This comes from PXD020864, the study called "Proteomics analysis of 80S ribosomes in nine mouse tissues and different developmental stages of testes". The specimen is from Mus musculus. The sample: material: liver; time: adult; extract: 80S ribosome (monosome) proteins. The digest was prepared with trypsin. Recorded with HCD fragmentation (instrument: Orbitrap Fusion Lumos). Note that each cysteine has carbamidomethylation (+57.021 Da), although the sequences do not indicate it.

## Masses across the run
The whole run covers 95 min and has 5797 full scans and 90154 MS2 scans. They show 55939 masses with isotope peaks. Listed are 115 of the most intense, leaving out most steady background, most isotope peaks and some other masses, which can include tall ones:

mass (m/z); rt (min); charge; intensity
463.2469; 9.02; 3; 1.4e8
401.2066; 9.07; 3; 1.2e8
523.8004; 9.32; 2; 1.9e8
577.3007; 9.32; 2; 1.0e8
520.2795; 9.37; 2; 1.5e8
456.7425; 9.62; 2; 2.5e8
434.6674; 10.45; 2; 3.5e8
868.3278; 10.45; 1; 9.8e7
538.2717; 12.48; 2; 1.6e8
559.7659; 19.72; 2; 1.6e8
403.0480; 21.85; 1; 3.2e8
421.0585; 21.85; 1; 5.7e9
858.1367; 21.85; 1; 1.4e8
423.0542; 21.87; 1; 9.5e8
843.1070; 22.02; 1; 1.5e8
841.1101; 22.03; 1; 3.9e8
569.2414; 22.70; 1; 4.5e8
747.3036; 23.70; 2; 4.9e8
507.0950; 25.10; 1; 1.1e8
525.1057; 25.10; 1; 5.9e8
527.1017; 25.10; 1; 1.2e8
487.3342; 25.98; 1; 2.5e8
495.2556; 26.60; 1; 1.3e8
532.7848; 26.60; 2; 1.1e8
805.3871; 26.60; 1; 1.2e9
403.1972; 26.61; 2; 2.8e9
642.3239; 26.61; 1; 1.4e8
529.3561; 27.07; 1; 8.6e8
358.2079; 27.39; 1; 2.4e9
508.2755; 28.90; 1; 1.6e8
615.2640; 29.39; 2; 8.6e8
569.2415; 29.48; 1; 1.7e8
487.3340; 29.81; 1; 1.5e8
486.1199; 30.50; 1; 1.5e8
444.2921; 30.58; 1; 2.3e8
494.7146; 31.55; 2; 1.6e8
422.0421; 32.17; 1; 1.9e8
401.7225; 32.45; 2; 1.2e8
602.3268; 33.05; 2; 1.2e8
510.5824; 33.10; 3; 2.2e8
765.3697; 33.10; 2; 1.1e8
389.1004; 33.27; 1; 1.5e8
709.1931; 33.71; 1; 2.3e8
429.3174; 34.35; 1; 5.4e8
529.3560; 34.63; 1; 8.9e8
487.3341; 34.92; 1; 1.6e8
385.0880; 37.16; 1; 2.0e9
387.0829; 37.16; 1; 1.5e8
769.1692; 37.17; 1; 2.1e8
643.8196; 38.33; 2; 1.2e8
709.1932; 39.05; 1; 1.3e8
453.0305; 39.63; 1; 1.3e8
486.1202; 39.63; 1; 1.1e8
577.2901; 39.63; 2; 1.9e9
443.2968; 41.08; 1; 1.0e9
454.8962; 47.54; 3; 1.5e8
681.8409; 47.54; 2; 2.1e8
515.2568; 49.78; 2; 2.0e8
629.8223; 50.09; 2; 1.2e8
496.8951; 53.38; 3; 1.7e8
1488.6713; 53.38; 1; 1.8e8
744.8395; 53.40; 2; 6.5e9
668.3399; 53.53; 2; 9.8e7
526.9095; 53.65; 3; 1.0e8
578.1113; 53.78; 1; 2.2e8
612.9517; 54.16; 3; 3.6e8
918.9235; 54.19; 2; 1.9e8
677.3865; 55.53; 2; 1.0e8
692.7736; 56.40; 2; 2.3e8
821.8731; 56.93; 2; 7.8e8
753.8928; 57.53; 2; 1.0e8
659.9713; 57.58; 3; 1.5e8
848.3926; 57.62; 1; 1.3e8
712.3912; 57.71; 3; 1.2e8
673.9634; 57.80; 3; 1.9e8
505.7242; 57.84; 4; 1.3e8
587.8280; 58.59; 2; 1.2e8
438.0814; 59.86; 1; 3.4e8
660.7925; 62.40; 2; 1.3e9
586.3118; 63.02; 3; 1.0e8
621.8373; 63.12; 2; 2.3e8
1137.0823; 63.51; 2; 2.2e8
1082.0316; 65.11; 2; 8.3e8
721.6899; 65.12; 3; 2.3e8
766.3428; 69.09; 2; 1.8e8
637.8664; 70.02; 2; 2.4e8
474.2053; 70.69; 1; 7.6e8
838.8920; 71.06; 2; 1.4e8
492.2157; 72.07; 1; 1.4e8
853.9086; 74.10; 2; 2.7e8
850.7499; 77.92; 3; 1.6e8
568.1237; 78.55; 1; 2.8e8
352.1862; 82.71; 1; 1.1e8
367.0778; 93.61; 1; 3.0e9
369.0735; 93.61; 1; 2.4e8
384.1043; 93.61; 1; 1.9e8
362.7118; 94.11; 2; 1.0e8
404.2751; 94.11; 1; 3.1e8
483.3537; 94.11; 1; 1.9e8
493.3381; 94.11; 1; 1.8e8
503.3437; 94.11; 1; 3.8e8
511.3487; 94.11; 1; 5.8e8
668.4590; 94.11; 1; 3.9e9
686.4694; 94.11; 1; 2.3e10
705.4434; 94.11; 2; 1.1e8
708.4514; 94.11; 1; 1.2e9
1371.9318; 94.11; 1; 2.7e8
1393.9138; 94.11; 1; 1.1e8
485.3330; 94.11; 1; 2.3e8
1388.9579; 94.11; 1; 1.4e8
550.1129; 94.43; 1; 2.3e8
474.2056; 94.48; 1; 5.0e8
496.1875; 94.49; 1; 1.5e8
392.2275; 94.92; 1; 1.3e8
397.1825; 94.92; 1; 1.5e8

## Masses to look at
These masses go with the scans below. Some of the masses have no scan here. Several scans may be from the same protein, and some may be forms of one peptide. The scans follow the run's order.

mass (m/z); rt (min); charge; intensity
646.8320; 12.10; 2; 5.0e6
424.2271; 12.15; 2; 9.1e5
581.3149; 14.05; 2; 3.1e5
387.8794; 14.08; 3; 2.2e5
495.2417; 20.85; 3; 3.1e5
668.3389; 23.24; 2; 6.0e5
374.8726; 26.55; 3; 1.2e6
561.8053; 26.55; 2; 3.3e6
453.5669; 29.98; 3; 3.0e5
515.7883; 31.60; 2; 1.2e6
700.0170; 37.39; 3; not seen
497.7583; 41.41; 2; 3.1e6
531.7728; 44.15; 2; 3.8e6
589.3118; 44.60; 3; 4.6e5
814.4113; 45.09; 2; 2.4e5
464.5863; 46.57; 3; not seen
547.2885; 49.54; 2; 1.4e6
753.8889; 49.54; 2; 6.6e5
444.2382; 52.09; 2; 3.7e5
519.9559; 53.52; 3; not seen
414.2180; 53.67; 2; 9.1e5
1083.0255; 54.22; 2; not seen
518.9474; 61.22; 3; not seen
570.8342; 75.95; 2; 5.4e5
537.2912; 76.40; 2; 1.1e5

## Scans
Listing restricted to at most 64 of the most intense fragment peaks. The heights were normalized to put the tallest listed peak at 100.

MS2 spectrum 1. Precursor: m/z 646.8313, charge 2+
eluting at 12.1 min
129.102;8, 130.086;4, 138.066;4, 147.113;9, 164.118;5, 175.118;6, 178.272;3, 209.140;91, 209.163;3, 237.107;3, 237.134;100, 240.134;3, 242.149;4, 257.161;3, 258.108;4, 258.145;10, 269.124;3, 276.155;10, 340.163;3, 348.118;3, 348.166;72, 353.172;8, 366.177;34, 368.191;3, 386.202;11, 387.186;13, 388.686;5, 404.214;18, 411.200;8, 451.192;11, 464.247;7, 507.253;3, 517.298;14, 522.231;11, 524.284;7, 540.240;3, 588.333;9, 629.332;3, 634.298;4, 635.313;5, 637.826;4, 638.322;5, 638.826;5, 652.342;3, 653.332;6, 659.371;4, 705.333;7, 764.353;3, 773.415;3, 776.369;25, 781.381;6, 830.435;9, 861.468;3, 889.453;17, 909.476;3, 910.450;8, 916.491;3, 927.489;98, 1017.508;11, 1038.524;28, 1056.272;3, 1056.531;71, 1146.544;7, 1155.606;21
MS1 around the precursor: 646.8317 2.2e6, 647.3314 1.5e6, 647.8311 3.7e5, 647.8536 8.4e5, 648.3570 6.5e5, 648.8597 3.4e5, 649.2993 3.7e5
Interpreted peaks: 147.113 is y1 +K, 276.155 is y2 +E, 404.214 is y3 +Q, 517.298 is y4 +I, 588.333 is y5 +A, 659.371 is y6 +A, 773.415 is y7 +N, 830.435 is y8 +G, 927.489 is y9 +P, 464.247 is y9 2+, 1056.531 is y10 +E, 1155.606 is y11 +V, 237.134 is b2 +HV, 366.177 is b3 +E, 634.298 is b6 +PGN, 705.333 is b7 +A, 353.172 is b7 2+, 776.369 is b8 +A, 388.686 is b8 2+, 889.453 is b9 +I, 1017.508 is b10 +Q, 1146.544 is b11 +E, 129.102 is y1-H2O, 130.086 is y1-NH3, 258.145 is y2-H2O, 386.202 is y3-H2O, 387.186 is y3-NH3, 909.476 is y9-H2O, 1038.524 is y10-H2O, 348.166 is b3-H2O, 209.140 is a2, 637.826 is prec-H2O 2+, 638.322 is prec-NH3 2+, 242.149 is int(IQ), 258.108 is int(QE), 269.124 is int(PGN), 340.163 is int(PGNA), 411.200 is int(PGNAA), 524.284 is int(PGNAAI), 638.826 is prec-NH3 2+ 13C
Peptide candidates:
1. HVEPGNAAIQEK (confidence 99%)

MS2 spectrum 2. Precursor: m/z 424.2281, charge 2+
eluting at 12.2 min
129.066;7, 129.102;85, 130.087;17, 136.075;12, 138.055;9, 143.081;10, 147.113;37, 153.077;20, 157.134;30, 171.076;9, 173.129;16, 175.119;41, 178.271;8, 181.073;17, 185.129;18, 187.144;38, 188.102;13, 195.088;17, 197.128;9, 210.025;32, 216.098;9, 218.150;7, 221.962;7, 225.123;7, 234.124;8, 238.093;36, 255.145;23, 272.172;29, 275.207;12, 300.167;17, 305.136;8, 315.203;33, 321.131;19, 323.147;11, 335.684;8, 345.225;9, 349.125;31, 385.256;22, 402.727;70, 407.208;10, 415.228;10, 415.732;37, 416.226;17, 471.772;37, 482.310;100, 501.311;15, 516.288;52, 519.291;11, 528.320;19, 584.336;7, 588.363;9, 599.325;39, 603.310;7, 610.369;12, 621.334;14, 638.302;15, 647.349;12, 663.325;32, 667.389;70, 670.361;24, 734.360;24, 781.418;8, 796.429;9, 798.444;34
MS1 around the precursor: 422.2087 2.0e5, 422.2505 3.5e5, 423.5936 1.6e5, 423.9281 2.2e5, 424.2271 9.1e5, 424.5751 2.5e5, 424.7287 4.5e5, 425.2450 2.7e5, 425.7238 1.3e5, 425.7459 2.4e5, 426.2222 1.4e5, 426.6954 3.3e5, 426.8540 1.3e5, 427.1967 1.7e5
Interpreted peaks: 175.119 is y1 +R, 345.225 is y3 +GL, 516.288 is y5 +GN, 663.325 is y6 +M(+15.99), 734.360 is y7 +A, 185.129 is b2 +LA, 599.325 is y6-CH4SO, 670.361 is y7-CH4SO, 157.134 is a2
Peptide candidates:
1. LAM(+15.99)GNGLR (confidence 90%)

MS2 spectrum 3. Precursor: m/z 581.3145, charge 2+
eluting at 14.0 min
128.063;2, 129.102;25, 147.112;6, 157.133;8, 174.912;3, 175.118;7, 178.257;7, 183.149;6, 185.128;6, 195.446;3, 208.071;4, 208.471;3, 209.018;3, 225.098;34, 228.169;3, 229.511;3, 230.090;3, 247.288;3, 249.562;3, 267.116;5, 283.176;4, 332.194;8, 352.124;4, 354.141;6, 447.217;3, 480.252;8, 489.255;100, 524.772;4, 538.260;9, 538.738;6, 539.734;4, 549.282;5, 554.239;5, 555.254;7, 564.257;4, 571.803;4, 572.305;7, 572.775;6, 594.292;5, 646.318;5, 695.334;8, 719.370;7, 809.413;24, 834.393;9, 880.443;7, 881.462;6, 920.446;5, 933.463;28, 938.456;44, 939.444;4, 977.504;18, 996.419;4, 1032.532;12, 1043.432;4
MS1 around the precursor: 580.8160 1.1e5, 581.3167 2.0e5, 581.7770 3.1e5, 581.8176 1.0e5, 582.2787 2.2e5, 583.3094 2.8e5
Interpreted peaks: 147.112 is y1 +K, 332.194 is y3 +GQ, 447.217 is y4 +D, 594.292 is y5 +F, 695.334 is y6 +T, 880.443 is y8 +GK, 977.504 is y9 +P, 489.255 is y9 2+, 524.772 is y10 2+ +A, 185.128 is b2 +LA, 129.102 is y1-H2O, 480.252 is y9-H2O 2+, 157.133 is a2, 572.305 is prec-H2O 2+, 283.176 is int(PGK), 646.318 is int(PGKTFD)
Peptide candidates:
1. LAPGKTFDGQK (confidence 99%)

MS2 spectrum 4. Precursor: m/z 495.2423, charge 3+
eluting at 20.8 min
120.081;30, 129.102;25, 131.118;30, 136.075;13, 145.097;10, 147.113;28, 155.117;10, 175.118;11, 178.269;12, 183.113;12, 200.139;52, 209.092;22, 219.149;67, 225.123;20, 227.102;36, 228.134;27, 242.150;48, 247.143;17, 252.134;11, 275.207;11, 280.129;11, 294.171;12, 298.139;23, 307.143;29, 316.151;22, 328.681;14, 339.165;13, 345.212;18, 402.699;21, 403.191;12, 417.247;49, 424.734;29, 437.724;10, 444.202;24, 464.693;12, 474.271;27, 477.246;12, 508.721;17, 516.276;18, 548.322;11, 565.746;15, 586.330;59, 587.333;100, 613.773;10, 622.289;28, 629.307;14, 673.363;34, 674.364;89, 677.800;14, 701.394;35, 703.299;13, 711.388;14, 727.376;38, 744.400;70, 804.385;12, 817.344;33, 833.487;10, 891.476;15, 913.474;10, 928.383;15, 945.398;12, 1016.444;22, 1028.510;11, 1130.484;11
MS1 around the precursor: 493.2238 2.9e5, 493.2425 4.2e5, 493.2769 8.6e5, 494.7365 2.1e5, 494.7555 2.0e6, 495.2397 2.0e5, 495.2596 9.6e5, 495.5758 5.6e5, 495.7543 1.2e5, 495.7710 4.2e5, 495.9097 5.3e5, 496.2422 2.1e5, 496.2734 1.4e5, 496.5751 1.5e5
Interpreted peaks: 147.113 is y1 +K, 275.207 is y2 +K, 548.322 is y4 +CI, 711.388 is y5 +Y, 913.474 is y7 +TT, 1028.510 is y8 +D, 228.134 is b2 +NI, 129.102 is y1-H2O, 200.139 is a2, 136.075 is imm. Y
Peptide candidates:
1. NINNDTTYCIKK (confidence 90%)

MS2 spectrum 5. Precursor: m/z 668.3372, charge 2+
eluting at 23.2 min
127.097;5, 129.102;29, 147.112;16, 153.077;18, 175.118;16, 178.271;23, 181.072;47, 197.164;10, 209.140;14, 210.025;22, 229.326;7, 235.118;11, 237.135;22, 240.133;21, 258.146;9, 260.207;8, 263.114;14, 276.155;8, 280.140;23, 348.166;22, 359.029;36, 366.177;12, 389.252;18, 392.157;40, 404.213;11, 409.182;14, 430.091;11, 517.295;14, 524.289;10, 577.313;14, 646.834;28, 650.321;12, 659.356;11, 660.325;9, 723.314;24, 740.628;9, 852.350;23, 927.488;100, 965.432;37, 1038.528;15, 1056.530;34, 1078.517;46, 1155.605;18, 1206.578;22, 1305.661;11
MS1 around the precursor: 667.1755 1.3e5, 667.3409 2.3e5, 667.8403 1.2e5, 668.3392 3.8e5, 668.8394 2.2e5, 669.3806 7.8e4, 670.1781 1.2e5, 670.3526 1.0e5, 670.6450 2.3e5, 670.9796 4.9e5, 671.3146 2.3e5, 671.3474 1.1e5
Against scan 1, this peptide measures about 43.01 Da heavier. Shared peaks include scan 1's y1, y2, y3, y4, y9, y10 and y11. Shifted by that mass: scan 1's b2 to 280.140, b3 to 409.182.
Interpreted peaks: 147.112 is y1 +K, 276.155 is y2 +E, 404.213 is y3 +Q, 517.295 is y4 +I, 927.488 is y9, 1056.530 is y10 +E, 1155.605 is y11 +V, 181.072 is b1 +(+43.01)-H, 280.140 is b2 +V, 409.182 is b3 +E, 129.102 is y1-H2O, 258.146 is y2-H2O, 1038.528 is y10-H2O, 153.077 is a1
Peptide candidates:
1. (+43.01)-HVEPGNAAIQEK (confidence 90%)

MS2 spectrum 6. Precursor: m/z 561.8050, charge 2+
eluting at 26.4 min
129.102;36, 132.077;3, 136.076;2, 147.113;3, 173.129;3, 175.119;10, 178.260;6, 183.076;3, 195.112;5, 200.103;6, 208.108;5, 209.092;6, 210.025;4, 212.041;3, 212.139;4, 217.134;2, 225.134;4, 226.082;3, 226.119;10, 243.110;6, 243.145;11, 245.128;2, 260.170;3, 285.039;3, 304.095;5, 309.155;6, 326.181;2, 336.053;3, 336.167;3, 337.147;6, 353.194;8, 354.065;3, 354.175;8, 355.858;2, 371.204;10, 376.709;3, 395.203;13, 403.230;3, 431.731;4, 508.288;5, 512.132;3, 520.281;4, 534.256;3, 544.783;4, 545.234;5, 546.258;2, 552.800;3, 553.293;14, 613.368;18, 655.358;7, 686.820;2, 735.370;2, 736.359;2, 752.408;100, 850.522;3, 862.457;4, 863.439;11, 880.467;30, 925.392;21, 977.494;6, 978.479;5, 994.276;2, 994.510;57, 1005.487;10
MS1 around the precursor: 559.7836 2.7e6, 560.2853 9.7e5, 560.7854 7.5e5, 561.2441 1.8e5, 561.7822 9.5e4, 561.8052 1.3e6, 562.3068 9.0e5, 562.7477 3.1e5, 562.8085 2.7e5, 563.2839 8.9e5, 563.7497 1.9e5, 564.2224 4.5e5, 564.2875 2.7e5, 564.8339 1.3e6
Interpreted peaks: 175.119 is y1 +R, 395.203 is y3 +GY, 508.288 is y4 +L, 655.358 is y5 +F, 752.408 is y6 +P, 376.709 is y6 2+, 880.467 is y7 +Q, 994.510 is y8 +N, 243.145 is b2 +KN, 371.204 is b3 +Q, 863.439 is y7-NH3, 225.134 is b2-H2O, 226.119 is b2-NH3, 353.194 is b3-H2O, 354.175 is b3-NH3, 552.800 is prec-H2O 2+, 553.293 is prec-NH3 2+, 217.134 is int(PF-CO), 243.110 is int(NQ), 245.128 is int(PF), 136.076 is imm. Y
Peptide candidates:
1. KNQPFLGYR (confidence 99%)

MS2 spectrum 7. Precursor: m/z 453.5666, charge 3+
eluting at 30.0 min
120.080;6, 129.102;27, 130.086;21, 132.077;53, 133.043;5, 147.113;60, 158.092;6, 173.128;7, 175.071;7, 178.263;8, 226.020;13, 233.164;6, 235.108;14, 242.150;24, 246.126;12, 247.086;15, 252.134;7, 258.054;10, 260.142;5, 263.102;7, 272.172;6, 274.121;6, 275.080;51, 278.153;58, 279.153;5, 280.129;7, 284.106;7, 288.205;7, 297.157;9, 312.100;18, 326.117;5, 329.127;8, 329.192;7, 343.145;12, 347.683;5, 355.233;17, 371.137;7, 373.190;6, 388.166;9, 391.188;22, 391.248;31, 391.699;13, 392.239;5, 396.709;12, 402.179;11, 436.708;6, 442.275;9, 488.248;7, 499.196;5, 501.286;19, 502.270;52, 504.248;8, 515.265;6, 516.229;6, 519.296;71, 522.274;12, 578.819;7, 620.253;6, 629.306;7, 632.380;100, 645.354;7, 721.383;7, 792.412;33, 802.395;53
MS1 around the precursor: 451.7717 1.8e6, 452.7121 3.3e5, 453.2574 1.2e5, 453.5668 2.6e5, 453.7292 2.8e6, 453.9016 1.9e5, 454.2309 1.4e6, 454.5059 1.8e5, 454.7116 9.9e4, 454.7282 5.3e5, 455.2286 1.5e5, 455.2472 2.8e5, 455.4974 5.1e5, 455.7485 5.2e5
Interpreted peaks: 147.113 is y1 +K, 278.153 is y2 +M, 504.248 is y4 +PE, 522.274 is y8 2+, 578.819 is y9 2+ +L, 129.102 is y1-H2O, 130.086 is y1-NH3, 260.142 is y2-H2O, 175.071 is a2, 120.080 is imm. F
Peptide candidates:
1. DSLFVRHPEMK (confidence 99%)
Likely co-fragmented peptide: NCIQLMK (2+), giving 275.080 is b2, 388.166 is b3, 519.296 is y4, 629.306 is b5, 632.380 is y5, 792.412 is y6

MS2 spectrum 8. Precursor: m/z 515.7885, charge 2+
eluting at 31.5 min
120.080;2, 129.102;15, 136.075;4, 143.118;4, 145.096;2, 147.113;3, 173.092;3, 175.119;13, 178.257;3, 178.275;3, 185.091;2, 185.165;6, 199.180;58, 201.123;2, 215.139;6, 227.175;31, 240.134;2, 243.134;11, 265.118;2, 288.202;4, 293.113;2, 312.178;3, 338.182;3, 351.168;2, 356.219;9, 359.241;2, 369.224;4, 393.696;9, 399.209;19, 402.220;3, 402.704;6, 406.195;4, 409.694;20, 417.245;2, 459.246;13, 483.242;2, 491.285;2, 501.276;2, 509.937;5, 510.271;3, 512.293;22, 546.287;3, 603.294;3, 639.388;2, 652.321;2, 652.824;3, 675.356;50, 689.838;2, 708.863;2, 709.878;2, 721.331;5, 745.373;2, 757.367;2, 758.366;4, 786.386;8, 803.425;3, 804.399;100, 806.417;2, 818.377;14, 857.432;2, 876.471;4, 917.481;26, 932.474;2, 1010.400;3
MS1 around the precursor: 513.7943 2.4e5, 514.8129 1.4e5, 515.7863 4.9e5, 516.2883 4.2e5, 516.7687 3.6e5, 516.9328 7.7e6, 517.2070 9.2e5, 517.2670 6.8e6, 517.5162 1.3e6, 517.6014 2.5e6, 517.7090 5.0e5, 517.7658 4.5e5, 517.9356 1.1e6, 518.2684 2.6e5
Interpreted peaks: 175.119 is y1 +R, 312.178 is y2 +H, 399.209 is y3 +S, 512.293 is y4 +I, 675.356 is y5 +Y, 338.182 is y5 2+, 804.399 is y6 +E, 402.704 is y6 2+, 917.481 is y7 +L, 459.246 is y7 2+, 227.175 is b2 +IL, 356.219 is b3 +E, 786.386 is y6-H2O, 393.696 is y6-H2O 2+, 501.276 is b4-H2O, 199.180 is a2, 201.123 is int(IS), 215.139 is int(LE-CO), 243.134 is int(LE), 265.118 is int(EY-CO), 293.113 is int(EY), 406.195 is int(LEY), 136.075 is imm. Y
Peptide candidates:
1. ILEYISHR (confidence 99%)

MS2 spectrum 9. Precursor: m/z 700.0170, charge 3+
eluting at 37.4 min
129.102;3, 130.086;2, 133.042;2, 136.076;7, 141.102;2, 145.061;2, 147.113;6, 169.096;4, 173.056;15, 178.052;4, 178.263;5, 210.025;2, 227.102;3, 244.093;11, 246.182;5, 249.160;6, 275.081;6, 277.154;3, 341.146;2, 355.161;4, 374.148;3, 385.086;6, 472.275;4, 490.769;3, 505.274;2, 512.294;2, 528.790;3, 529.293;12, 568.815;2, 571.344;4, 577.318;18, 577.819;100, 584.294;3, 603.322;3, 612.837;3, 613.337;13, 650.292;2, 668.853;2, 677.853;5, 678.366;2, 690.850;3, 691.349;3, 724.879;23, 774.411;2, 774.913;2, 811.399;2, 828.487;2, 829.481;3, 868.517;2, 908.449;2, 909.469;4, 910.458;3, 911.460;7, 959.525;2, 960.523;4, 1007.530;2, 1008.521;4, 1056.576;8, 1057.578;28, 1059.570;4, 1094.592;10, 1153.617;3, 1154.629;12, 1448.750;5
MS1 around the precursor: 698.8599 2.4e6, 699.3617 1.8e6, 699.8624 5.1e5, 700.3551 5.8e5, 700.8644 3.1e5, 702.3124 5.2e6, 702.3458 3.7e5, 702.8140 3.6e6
Interpreted peaks: 512.294 is y4, 1094.592 is y9, 1448.750 is y12 +PEQ, 724.879 is y12 2+, 774.411 is y13 2+ +V, 911.460 is y15 2+ +CN, 277.154 is b2 +YL, 650.292 is b5 +CNV, 490.769 is y8-NH3 2+, 603.322 is y10-NH3 2+, 249.160 is a2, 133.042 is imm. C(cam), 136.076 is imm. Y, 774.913 is y13 2+ 13C
Peptide candidates:
1. YLCNVPEQPEDKIHTVR (confidence 90%)

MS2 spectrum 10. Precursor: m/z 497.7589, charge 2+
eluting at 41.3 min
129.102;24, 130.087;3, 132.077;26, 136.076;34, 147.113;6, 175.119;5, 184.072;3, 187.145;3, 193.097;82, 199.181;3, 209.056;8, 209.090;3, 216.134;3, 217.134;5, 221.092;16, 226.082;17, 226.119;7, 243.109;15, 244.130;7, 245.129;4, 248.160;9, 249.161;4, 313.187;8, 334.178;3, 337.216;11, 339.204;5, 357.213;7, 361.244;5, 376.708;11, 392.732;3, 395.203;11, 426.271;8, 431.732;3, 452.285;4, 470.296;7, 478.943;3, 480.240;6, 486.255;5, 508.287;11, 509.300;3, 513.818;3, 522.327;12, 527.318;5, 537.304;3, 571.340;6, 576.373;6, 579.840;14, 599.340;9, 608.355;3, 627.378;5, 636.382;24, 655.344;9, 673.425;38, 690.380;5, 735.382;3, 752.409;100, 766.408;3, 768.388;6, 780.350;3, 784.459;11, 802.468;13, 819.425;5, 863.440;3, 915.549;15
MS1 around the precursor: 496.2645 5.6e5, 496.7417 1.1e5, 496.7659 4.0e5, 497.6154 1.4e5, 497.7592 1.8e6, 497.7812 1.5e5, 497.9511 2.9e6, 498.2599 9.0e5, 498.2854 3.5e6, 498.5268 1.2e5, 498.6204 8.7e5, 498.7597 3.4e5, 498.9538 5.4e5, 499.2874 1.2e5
Relative to scan 6, this peptide measures about 128.09 Da lighter. The peaks in common include scan 6's y1, y3, y4, y6 and y6 2+. Shifted by that mass: scan 6's b3 to 243.109 (b2 here).
Interpreted peaks: 175.119 is y1 +R, 395.203 is y3 +GY, 508.287 is y4 +L, 752.409 is y6 +PF, 376.708 is y6 2+, 243.109 is b2 +NQ, 735.382 is y6-NH3, 863.440 is y7-NH3, 226.082 is b2-NH3, 136.076 is imm. Y
Peptide candidates:
1. NQPFLGYR (confidence 99%)
Likely co-fragmented peptide: GYLDKLEPSKITK (3+), giving 147.113 is y1, 221.092 is b2, 248.160 is y2, 334.178 is b3, 361.244 is y3, 576.373 is y5, 673.425 is y6, 690.380 is b6, 802.468 is y7, 819.425 is b7, 915.549 is y8

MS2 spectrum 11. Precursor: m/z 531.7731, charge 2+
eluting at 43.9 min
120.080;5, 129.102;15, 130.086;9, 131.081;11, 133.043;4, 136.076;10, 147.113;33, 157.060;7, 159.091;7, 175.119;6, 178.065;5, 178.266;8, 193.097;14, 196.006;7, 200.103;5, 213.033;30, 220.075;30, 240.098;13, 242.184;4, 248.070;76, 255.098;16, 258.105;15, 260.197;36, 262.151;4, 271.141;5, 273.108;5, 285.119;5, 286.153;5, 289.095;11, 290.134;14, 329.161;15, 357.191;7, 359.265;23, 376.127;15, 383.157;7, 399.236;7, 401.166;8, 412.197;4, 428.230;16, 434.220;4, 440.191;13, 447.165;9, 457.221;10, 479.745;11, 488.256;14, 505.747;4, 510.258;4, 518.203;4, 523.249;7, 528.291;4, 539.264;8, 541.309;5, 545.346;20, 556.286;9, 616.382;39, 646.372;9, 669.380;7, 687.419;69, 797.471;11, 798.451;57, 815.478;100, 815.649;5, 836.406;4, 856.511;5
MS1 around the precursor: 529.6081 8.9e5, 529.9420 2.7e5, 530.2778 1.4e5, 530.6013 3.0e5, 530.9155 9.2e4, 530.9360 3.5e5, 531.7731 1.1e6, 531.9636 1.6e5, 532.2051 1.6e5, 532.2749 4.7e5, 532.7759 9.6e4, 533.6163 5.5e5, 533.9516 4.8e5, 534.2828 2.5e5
Interpreted peaks: 147.113 is y1 +K, 260.197 is y2 +L, 359.265 is y3 +V, 545.346 is y4 +W, 616.382 is y5 +A, 687.419 is y6 +A, 815.478 is y7 +Q, 488.256 is y8 2+ +C, 248.070 is b2 +SC, 376.127 is b3 +Q, 447.165 is b4 +A, 518.203 is b5 +A, 129.102 is y1-H2O, 130.086 is y1-NH3, 242.184 is y2-H2O, 798.451 is y7-NH3, 479.745 is y8-NH3 2+, 220.075 is a2, 200.103 is int(QA), 271.141 is int(QAA), 286.153 is int(WV), 289.095 is int(CQ), 329.161 is int(AAW), 357.191 is int(AWV), 399.236 is int(WVL), 428.230 is int(AAWV), 457.221 is int(QAAW), 133.043 is imm. C(cam), 159.091 is imm. W
Peptide candidates:
1. SCQAAWVLK (confidence 99%)

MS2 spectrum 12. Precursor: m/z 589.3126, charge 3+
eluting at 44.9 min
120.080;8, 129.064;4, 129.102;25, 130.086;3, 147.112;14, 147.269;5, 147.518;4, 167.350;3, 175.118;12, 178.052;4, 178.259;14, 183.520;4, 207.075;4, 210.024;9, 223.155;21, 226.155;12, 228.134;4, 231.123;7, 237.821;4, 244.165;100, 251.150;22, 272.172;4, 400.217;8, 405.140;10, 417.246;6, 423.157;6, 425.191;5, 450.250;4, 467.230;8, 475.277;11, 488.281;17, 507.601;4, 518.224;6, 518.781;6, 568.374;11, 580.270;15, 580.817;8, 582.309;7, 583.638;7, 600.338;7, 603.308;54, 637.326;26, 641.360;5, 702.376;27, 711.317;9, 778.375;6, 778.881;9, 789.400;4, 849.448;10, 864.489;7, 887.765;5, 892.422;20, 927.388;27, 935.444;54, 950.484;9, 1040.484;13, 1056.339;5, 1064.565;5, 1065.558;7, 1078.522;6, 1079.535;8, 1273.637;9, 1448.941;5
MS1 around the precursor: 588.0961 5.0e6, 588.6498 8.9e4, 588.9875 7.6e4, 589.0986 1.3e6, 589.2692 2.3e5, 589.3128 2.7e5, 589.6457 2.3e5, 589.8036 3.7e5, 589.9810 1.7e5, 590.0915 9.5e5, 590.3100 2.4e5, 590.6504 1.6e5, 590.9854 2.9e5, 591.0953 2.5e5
Interpreted peaks: 175.118 is y1 +R, 417.246 is y3 +LE, 488.281 is y4 +A, 603.308 is y5 +D, 702.376 is y6 +V, 849.448 is y7 +F, 950.484 is y8 +T, 1079.535 is y9 +E, 1273.637 is y11 +PP, 637.326 is y11 2+, 228.134 is b2 +LN, 582.309 is b10 2+, 400.217 is y3-NH3, 467.230 is y8-NH3 2+, 475.277 is b4-H2O, 583.638 is prec-NH3 3+, 120.080 is imm. F
Peptide candidates:
1. LNKHPPETFVDALER (confidence 99%)

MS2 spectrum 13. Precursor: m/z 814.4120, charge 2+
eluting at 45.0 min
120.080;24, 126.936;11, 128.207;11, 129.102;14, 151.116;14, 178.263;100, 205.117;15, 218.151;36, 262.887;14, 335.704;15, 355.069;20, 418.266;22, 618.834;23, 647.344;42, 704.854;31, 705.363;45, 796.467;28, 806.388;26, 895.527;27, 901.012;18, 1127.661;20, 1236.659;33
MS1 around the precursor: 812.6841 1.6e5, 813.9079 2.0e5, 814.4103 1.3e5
Interpreted peaks: no ion series assigned
Peptide candidates: none found

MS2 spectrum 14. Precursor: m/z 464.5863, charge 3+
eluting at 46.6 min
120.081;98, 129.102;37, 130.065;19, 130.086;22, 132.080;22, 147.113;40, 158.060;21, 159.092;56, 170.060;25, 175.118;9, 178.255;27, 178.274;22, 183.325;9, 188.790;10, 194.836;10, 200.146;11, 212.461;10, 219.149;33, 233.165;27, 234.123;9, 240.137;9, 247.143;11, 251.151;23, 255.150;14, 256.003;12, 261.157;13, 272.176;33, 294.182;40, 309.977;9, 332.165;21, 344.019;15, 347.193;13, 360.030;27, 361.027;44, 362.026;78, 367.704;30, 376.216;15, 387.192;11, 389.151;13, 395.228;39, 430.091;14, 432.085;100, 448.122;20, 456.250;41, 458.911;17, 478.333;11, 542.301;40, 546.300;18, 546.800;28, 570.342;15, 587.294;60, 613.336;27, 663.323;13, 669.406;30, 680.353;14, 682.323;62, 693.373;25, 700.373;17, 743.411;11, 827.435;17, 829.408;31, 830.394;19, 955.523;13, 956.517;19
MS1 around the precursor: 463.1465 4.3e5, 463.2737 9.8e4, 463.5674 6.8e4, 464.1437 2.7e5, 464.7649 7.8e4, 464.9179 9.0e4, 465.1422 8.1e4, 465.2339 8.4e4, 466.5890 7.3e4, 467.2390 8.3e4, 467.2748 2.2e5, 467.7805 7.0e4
Interpreted peaks: 147.113 is y1 +K, 294.182 is y2 +F, 395.228 is y3 +T, 542.301 is y4 +F, 613.336 is y5 +A, 827.435 is y7 +DV, 955.523 is y8 +K, 546.800 is y9 2+ +H, 680.353 is b5, 129.102 is y1-H2O, 130.086 is y1-NH3, 663.323 is b5-NH3, 332.165 is b5-NH3 2+, 272.176 is a2, 458.911 is prec-NH3 3+, 120.081 is imm. F, 159.092 is imm. W
Peptide candidates:
1. WLHKDVAFTFK (confidence 99%)

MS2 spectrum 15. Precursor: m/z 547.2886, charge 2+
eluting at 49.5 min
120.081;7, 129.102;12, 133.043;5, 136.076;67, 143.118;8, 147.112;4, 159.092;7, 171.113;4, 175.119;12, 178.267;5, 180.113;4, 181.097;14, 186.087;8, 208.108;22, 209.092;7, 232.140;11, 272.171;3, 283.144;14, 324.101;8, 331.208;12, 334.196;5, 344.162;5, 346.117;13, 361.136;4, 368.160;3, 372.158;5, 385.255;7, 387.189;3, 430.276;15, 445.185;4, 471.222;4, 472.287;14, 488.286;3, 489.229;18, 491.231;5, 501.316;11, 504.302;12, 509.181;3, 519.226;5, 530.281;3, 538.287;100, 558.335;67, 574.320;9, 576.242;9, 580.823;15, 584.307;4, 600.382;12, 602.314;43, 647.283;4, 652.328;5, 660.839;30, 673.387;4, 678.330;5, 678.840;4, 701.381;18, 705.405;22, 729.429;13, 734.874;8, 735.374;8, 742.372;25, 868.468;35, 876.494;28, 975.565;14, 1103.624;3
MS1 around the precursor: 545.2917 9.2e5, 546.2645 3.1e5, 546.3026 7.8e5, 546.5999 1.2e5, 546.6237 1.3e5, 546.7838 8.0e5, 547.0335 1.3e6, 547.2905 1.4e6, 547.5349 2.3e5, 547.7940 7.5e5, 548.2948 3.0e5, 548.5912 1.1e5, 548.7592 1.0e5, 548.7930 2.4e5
Interpreted peaks: 175.119 is y1 +R, 232.140 is y2 +G, 331.208 is y3 +V, 430.276 is y4 +V, 501.316 is y5 +A, 558.335 is y6 +G, 705.405 is y7 +F, 868.468 is y8 +Y, 208.108 is b2-H2O, 209.092 is b2-NH3, 372.158 is b3-NH3, 519.226 is b4-NH3, 576.242 is b5-NH3, 647.283 is b6-NH3, 538.287 is prec-H2O 2+, 143.118 is int(AV-CO), 171.113 is int(AV), 368.160 is int(YFG), 120.081 is imm. F, 136.076 is imm. Y
Peptide candidates:
1. QPYFGAVVGR (confidence 90%)

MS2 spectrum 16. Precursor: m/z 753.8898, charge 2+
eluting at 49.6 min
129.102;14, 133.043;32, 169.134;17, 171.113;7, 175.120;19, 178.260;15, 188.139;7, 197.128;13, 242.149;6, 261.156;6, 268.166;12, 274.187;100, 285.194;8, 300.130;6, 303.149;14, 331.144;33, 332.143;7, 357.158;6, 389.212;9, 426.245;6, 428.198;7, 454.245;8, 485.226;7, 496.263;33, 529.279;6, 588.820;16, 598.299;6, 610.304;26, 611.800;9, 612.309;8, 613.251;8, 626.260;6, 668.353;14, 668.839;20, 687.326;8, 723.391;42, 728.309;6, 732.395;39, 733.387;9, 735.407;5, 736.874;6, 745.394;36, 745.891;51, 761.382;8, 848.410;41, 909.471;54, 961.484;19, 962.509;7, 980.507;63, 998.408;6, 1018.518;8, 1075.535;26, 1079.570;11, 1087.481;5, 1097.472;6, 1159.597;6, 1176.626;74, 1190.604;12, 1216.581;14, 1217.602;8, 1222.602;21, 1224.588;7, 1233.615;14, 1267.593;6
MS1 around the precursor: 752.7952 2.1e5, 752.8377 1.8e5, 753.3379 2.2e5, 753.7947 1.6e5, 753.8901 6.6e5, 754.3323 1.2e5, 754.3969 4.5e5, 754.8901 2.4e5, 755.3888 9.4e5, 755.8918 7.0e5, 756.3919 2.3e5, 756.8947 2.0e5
Interpreted peaks: 175.120 is y1 +R, 496.263 is y4 +PHS, 610.304 is y5 +N, 723.391 is y6 +I, 909.471 is y7 +W, 980.507 is y8 +A, 1079.570 is y9 +V, 1176.626 is y10 +P, 588.820 is y10 2+, 668.839 is y11 2+ +C, 171.113 is b2 +LG, 331.144 is b3 +C, 428.198 is b4 +P, 598.299 is b6 +VA, 962.509 is y8-H2O, 1159.597 is y10-NH3, 303.149 is a3, 268.166 is int(PVA), 357.158 is int(CPV), 454.245 is int(PVAW), 133.043 is imm. C(cam)
Peptide candidates:
1. LGCPVAWINPHSR (confidence 90%)

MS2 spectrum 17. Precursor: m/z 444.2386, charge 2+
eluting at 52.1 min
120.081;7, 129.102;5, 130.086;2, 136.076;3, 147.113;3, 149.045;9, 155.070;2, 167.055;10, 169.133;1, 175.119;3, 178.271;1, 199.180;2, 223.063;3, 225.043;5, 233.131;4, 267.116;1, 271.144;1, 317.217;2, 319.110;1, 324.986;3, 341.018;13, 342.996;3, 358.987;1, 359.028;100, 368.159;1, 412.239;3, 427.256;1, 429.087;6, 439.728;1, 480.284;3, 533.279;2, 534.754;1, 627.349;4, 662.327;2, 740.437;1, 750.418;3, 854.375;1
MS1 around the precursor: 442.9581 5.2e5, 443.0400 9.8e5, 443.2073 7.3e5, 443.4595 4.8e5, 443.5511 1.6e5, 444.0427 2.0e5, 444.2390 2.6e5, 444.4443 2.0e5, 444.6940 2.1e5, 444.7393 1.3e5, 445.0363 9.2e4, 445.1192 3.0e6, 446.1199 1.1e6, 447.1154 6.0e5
Interpreted peaks: 147.113 is y1 +K, 317.217 is y3 +GL, 480.284 is y4 +Y, 627.349 is y5 +F, 740.437 is y6 +L, 129.102 is y1-H2O, 130.086 is y1-NH3, 233.131 is a2, 412.239 is prec-CH4SO 2+, 120.081 is imm. F, 136.076 is imm. Y
Peptide candidates:
1. M(+15.99)LFYGLK (confidence 90%)

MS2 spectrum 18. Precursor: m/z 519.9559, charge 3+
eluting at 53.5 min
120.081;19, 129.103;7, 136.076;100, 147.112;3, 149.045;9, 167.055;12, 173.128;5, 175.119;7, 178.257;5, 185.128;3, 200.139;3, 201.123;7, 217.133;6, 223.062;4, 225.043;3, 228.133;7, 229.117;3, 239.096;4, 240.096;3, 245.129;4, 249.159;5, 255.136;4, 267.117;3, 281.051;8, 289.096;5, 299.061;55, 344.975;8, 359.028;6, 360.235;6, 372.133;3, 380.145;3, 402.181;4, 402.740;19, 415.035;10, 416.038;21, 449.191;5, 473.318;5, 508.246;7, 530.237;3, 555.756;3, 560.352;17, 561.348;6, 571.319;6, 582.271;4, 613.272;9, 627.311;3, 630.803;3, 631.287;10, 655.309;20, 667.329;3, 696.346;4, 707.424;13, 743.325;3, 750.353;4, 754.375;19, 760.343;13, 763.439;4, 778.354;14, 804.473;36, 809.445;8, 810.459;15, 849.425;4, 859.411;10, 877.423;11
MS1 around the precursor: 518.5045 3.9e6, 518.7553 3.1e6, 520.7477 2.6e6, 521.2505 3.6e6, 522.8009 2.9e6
Interpreted peaks: 175.119 is y1 +R, 360.235 is y3 +GK, 473.318 is y4 +L, 560.352 is y5 +S, 707.424 is y6 +F, 804.473 is y7 +P, 402.740 is y7 2+, 508.246 is b4, 655.309 is b5 +F, 754.375 is b6 +V, 627.311 is a5, 173.128 is int(SL-CO), 201.123 is int(SL), 217.133 is int(PF-CO), 245.129 is int(PF), 380.145 is int(TDY), 120.081 is imm. F, 136.076 is imm. Y
Peptide candidates:
1. KTDYFVPFSLGKR (confidence 90%)

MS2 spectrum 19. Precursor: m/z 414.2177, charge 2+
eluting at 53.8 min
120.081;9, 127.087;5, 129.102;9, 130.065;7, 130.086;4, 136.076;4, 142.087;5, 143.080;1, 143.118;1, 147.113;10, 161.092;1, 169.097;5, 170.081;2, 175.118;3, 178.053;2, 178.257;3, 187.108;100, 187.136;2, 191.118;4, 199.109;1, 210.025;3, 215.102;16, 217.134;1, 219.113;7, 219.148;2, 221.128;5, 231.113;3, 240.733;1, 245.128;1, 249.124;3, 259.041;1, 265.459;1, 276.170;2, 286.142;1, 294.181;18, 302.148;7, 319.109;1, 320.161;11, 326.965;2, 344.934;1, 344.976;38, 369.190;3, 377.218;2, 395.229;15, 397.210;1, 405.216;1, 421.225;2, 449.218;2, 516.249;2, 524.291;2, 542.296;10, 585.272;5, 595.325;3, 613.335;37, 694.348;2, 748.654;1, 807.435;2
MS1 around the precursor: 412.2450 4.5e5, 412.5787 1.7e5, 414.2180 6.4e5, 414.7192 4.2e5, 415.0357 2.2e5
Compared with scan 14, the neutral mass is about 564.32 Da lighter. Recurring here: that scan's y1, y2, y3, y4 and y5.
Interpreted peaks: 147.113 is y1 +K, 294.181 is y2 +F, 395.229 is y3 +T, 542.296 is y4 +F, 613.335 is y5 +A, 215.102 is b2 +DV, 286.142 is b3 +A, 129.102 is y1-H2O, 130.086 is y1-NH3, 276.170 is y2-H2O, 377.218 is y3-H2O, 524.291 is y4-H2O, 595.325 is y5-H2O, 516.249 is b5-H2O, 187.108 is a2, 405.216 is prec-H2O 2+, 191.118 is int(AF-CO), 219.113 is int(AF), 221.128 is int(FT-CO), 231.113 is int(FT-H2O), 249.124 is int(FT), 302.148 is int(AFT-H2O), 320.161 is int(AFT), 120.081 is imm. F
Peptide candidates:
1. DVAFTFK (confidence 99%)

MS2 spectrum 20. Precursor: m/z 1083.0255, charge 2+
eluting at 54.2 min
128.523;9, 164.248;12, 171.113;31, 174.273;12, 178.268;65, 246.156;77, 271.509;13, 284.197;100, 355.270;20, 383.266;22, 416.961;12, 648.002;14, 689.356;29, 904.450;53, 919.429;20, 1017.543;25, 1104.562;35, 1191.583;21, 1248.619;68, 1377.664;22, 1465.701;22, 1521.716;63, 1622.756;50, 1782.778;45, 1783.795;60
Interpreted peaks: 246.156 is y2 +AR, 689.356 is y6, 904.450 is y8 +TN, 1017.543 is y9 +I, 1104.562 is y10 +S, 1191.583 is y11 +S, 1248.619 is y12 +G, 1377.664 is y13 +E, 1521.716 is y15 +GS, 1622.756 is y16 +T, 1782.778 is y17 +C, 171.113 is b2 +VA, 284.197 is b3 +L, 383.266 is b4 +V, 355.270 is a4, 1783.795 is y17 13C
Peptide candidates:
1. VALVCTGSEGSSITNSQLDAR (confidence 99%)

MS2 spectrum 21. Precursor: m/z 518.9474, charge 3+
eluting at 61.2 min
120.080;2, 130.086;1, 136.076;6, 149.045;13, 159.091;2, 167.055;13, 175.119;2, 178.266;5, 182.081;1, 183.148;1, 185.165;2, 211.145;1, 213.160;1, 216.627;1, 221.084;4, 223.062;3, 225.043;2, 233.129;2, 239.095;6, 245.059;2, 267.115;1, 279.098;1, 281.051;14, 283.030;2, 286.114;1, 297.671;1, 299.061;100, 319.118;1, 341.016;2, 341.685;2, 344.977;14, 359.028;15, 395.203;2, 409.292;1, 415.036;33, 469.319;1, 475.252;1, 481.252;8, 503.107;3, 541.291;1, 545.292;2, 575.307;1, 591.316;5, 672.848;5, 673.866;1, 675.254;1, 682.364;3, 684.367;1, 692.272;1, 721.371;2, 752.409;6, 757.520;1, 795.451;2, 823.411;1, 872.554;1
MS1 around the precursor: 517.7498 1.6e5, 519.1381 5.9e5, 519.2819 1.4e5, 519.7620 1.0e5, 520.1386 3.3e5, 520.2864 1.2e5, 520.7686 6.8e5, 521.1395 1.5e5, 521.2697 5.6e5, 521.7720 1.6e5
Interpreted peaks: 175.119 is y1 +R, 682.364 is y5, 341.685 is y5 2+, 795.451 is y6 +L, 591.316 is y10 2+, 672.848 is y11 2+ +Y, 721.371 is y12 2+ +P, 481.252 is y12 3+, 211.145 is b2 +LP, 475.252 is b4 +YT, 183.148 is a2, 136.076 is imm. Y
Peptide candidates:
1. LPYTDAVLHEIQR (confidence 90%)

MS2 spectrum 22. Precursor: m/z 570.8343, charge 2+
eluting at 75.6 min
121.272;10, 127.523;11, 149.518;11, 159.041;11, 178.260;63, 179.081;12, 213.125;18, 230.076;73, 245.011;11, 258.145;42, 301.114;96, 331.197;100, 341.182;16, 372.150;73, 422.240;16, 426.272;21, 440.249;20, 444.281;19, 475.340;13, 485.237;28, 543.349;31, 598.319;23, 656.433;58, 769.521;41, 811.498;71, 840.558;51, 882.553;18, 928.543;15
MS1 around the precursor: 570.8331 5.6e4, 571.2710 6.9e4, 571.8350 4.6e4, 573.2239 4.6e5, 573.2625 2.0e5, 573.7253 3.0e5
Interpreted peaks: 331.197 is y3 +PSK, 444.281 is y4 +L, 543.349 is y5 +V, 656.433 is y6 +L, 769.521 is y7 +I, 840.558 is y8 +A, 159.041 is b1 +(+43.01)-D, 230.076 is b2 +A, 301.114 is b3 +A, 372.150 is b4 +A, 485.237 is b5 +I, 598.319 is b6 +L, 426.272 is y4-H2O
Peptide candidates:
1. (+43.01)-DAAAILVLPSK (confidence 90%)

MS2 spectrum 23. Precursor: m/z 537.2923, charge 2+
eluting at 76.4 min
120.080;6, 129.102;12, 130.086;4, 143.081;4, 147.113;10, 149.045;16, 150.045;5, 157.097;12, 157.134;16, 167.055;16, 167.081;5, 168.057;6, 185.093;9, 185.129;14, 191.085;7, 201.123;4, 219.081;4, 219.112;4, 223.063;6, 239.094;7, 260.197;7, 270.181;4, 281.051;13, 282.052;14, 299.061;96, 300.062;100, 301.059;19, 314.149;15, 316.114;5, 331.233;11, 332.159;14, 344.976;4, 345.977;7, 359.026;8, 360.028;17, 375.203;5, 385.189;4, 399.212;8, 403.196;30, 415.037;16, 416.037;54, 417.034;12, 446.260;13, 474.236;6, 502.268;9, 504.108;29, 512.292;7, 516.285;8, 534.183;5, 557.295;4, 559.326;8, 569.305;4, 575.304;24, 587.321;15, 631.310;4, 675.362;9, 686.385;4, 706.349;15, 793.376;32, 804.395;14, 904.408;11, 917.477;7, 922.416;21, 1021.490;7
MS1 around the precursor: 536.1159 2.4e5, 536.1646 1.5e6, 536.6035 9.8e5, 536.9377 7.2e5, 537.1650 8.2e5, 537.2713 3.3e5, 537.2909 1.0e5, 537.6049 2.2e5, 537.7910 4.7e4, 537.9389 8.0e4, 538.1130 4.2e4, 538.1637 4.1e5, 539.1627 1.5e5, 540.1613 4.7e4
Interpreted peaks: 399.212 is y3 +SHR, 512.292 is y4 +I, 804.395 is y6 +EY, 917.477 is y7 +L, 157.097 is b1 +(+43.01)-I, 270.181 is b2 +L, 675.362 is b5 +EYI, 129.102 is a1
Peptide candidates:
1. (+43.01)-ILEYISHR (confidence 25%)

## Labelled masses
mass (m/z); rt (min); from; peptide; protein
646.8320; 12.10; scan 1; HVEPGNAAIQEK; Hagh
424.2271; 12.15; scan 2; LAM(+15.99)GNGLR; Slc27a5
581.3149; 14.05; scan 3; LAPGKTFDGQK; Slc27a5
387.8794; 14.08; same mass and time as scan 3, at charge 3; LAPGKTFDGQK; Slc27a5
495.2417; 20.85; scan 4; NINNDTTYCIKK; Lactb2
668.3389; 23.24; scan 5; (+43.01)-HVEPGNAAIQEK; Hagh
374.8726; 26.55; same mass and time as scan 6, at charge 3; KNQPFLGYR; Slc27a5
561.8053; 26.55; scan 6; KNQPFLGYR; Slc27a5
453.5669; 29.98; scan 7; DSLFVRHPEMK; Creg1
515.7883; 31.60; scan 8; ILEYISHR; Lactb2
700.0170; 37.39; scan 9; YLCNVPEQPEDKIHTVR; Slc27a5
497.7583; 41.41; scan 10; NQPFLGYR; Slc27a5
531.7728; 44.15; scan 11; SCQAAWVLK; Slc27a5
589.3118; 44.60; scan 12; LNKHPPETFVDALER; Slc27a5
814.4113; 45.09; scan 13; unknown; -
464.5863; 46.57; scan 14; WLHKDVAFTFK; Slc27a5
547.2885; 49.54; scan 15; QPYFGAVVGR; Galm
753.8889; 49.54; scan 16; LGCPVAWINPHSR; Slc27a5
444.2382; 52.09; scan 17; M(+15.99)LFYGLK; Slc27a5
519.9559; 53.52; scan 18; KTDYFVPFSLGKR; Cyp2c23
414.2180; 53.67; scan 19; DVAFTFK; Slc27a5
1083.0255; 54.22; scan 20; VALVCTGSEGSSITNSQLDAR; Slc27a5
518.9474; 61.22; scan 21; LPYTDAVLHEIQR; Cyp2c23
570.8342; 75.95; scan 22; (+43.01)-DAAAILVLPSK; Slc27a5
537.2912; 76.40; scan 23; (+43.01)-ILEYISHR (only a guess); Lactb2, if the peptide is right

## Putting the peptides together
- Scans 2, 3, 6, 9, 10, 11, 12, 14, 16, 17, 19, 20 and 22: 13 peptides of Long-chain fatty acid transport protein 5 (Slc27a5, Q4LDG0). These scans cover residues 85-102, 107-121, 130-159, 172-182, 196-208, 387-411, 500-508 and 600-610 of its 689 residues.
- Scans 4 and 8: 2 peptides of Endoribonuclease LACTB2 (Lactb2, Q99KR3). These scans cover residues 92-103 and 210-217 of its 288 residues. Scan 23 may belong here too.
- Scans 18 and 21: 2 peptides of Cytochrome P450 2C44 (Cyp2c23, E9Q5K4). These scans cover residues 349-361 and 425-437 of its 494 residues.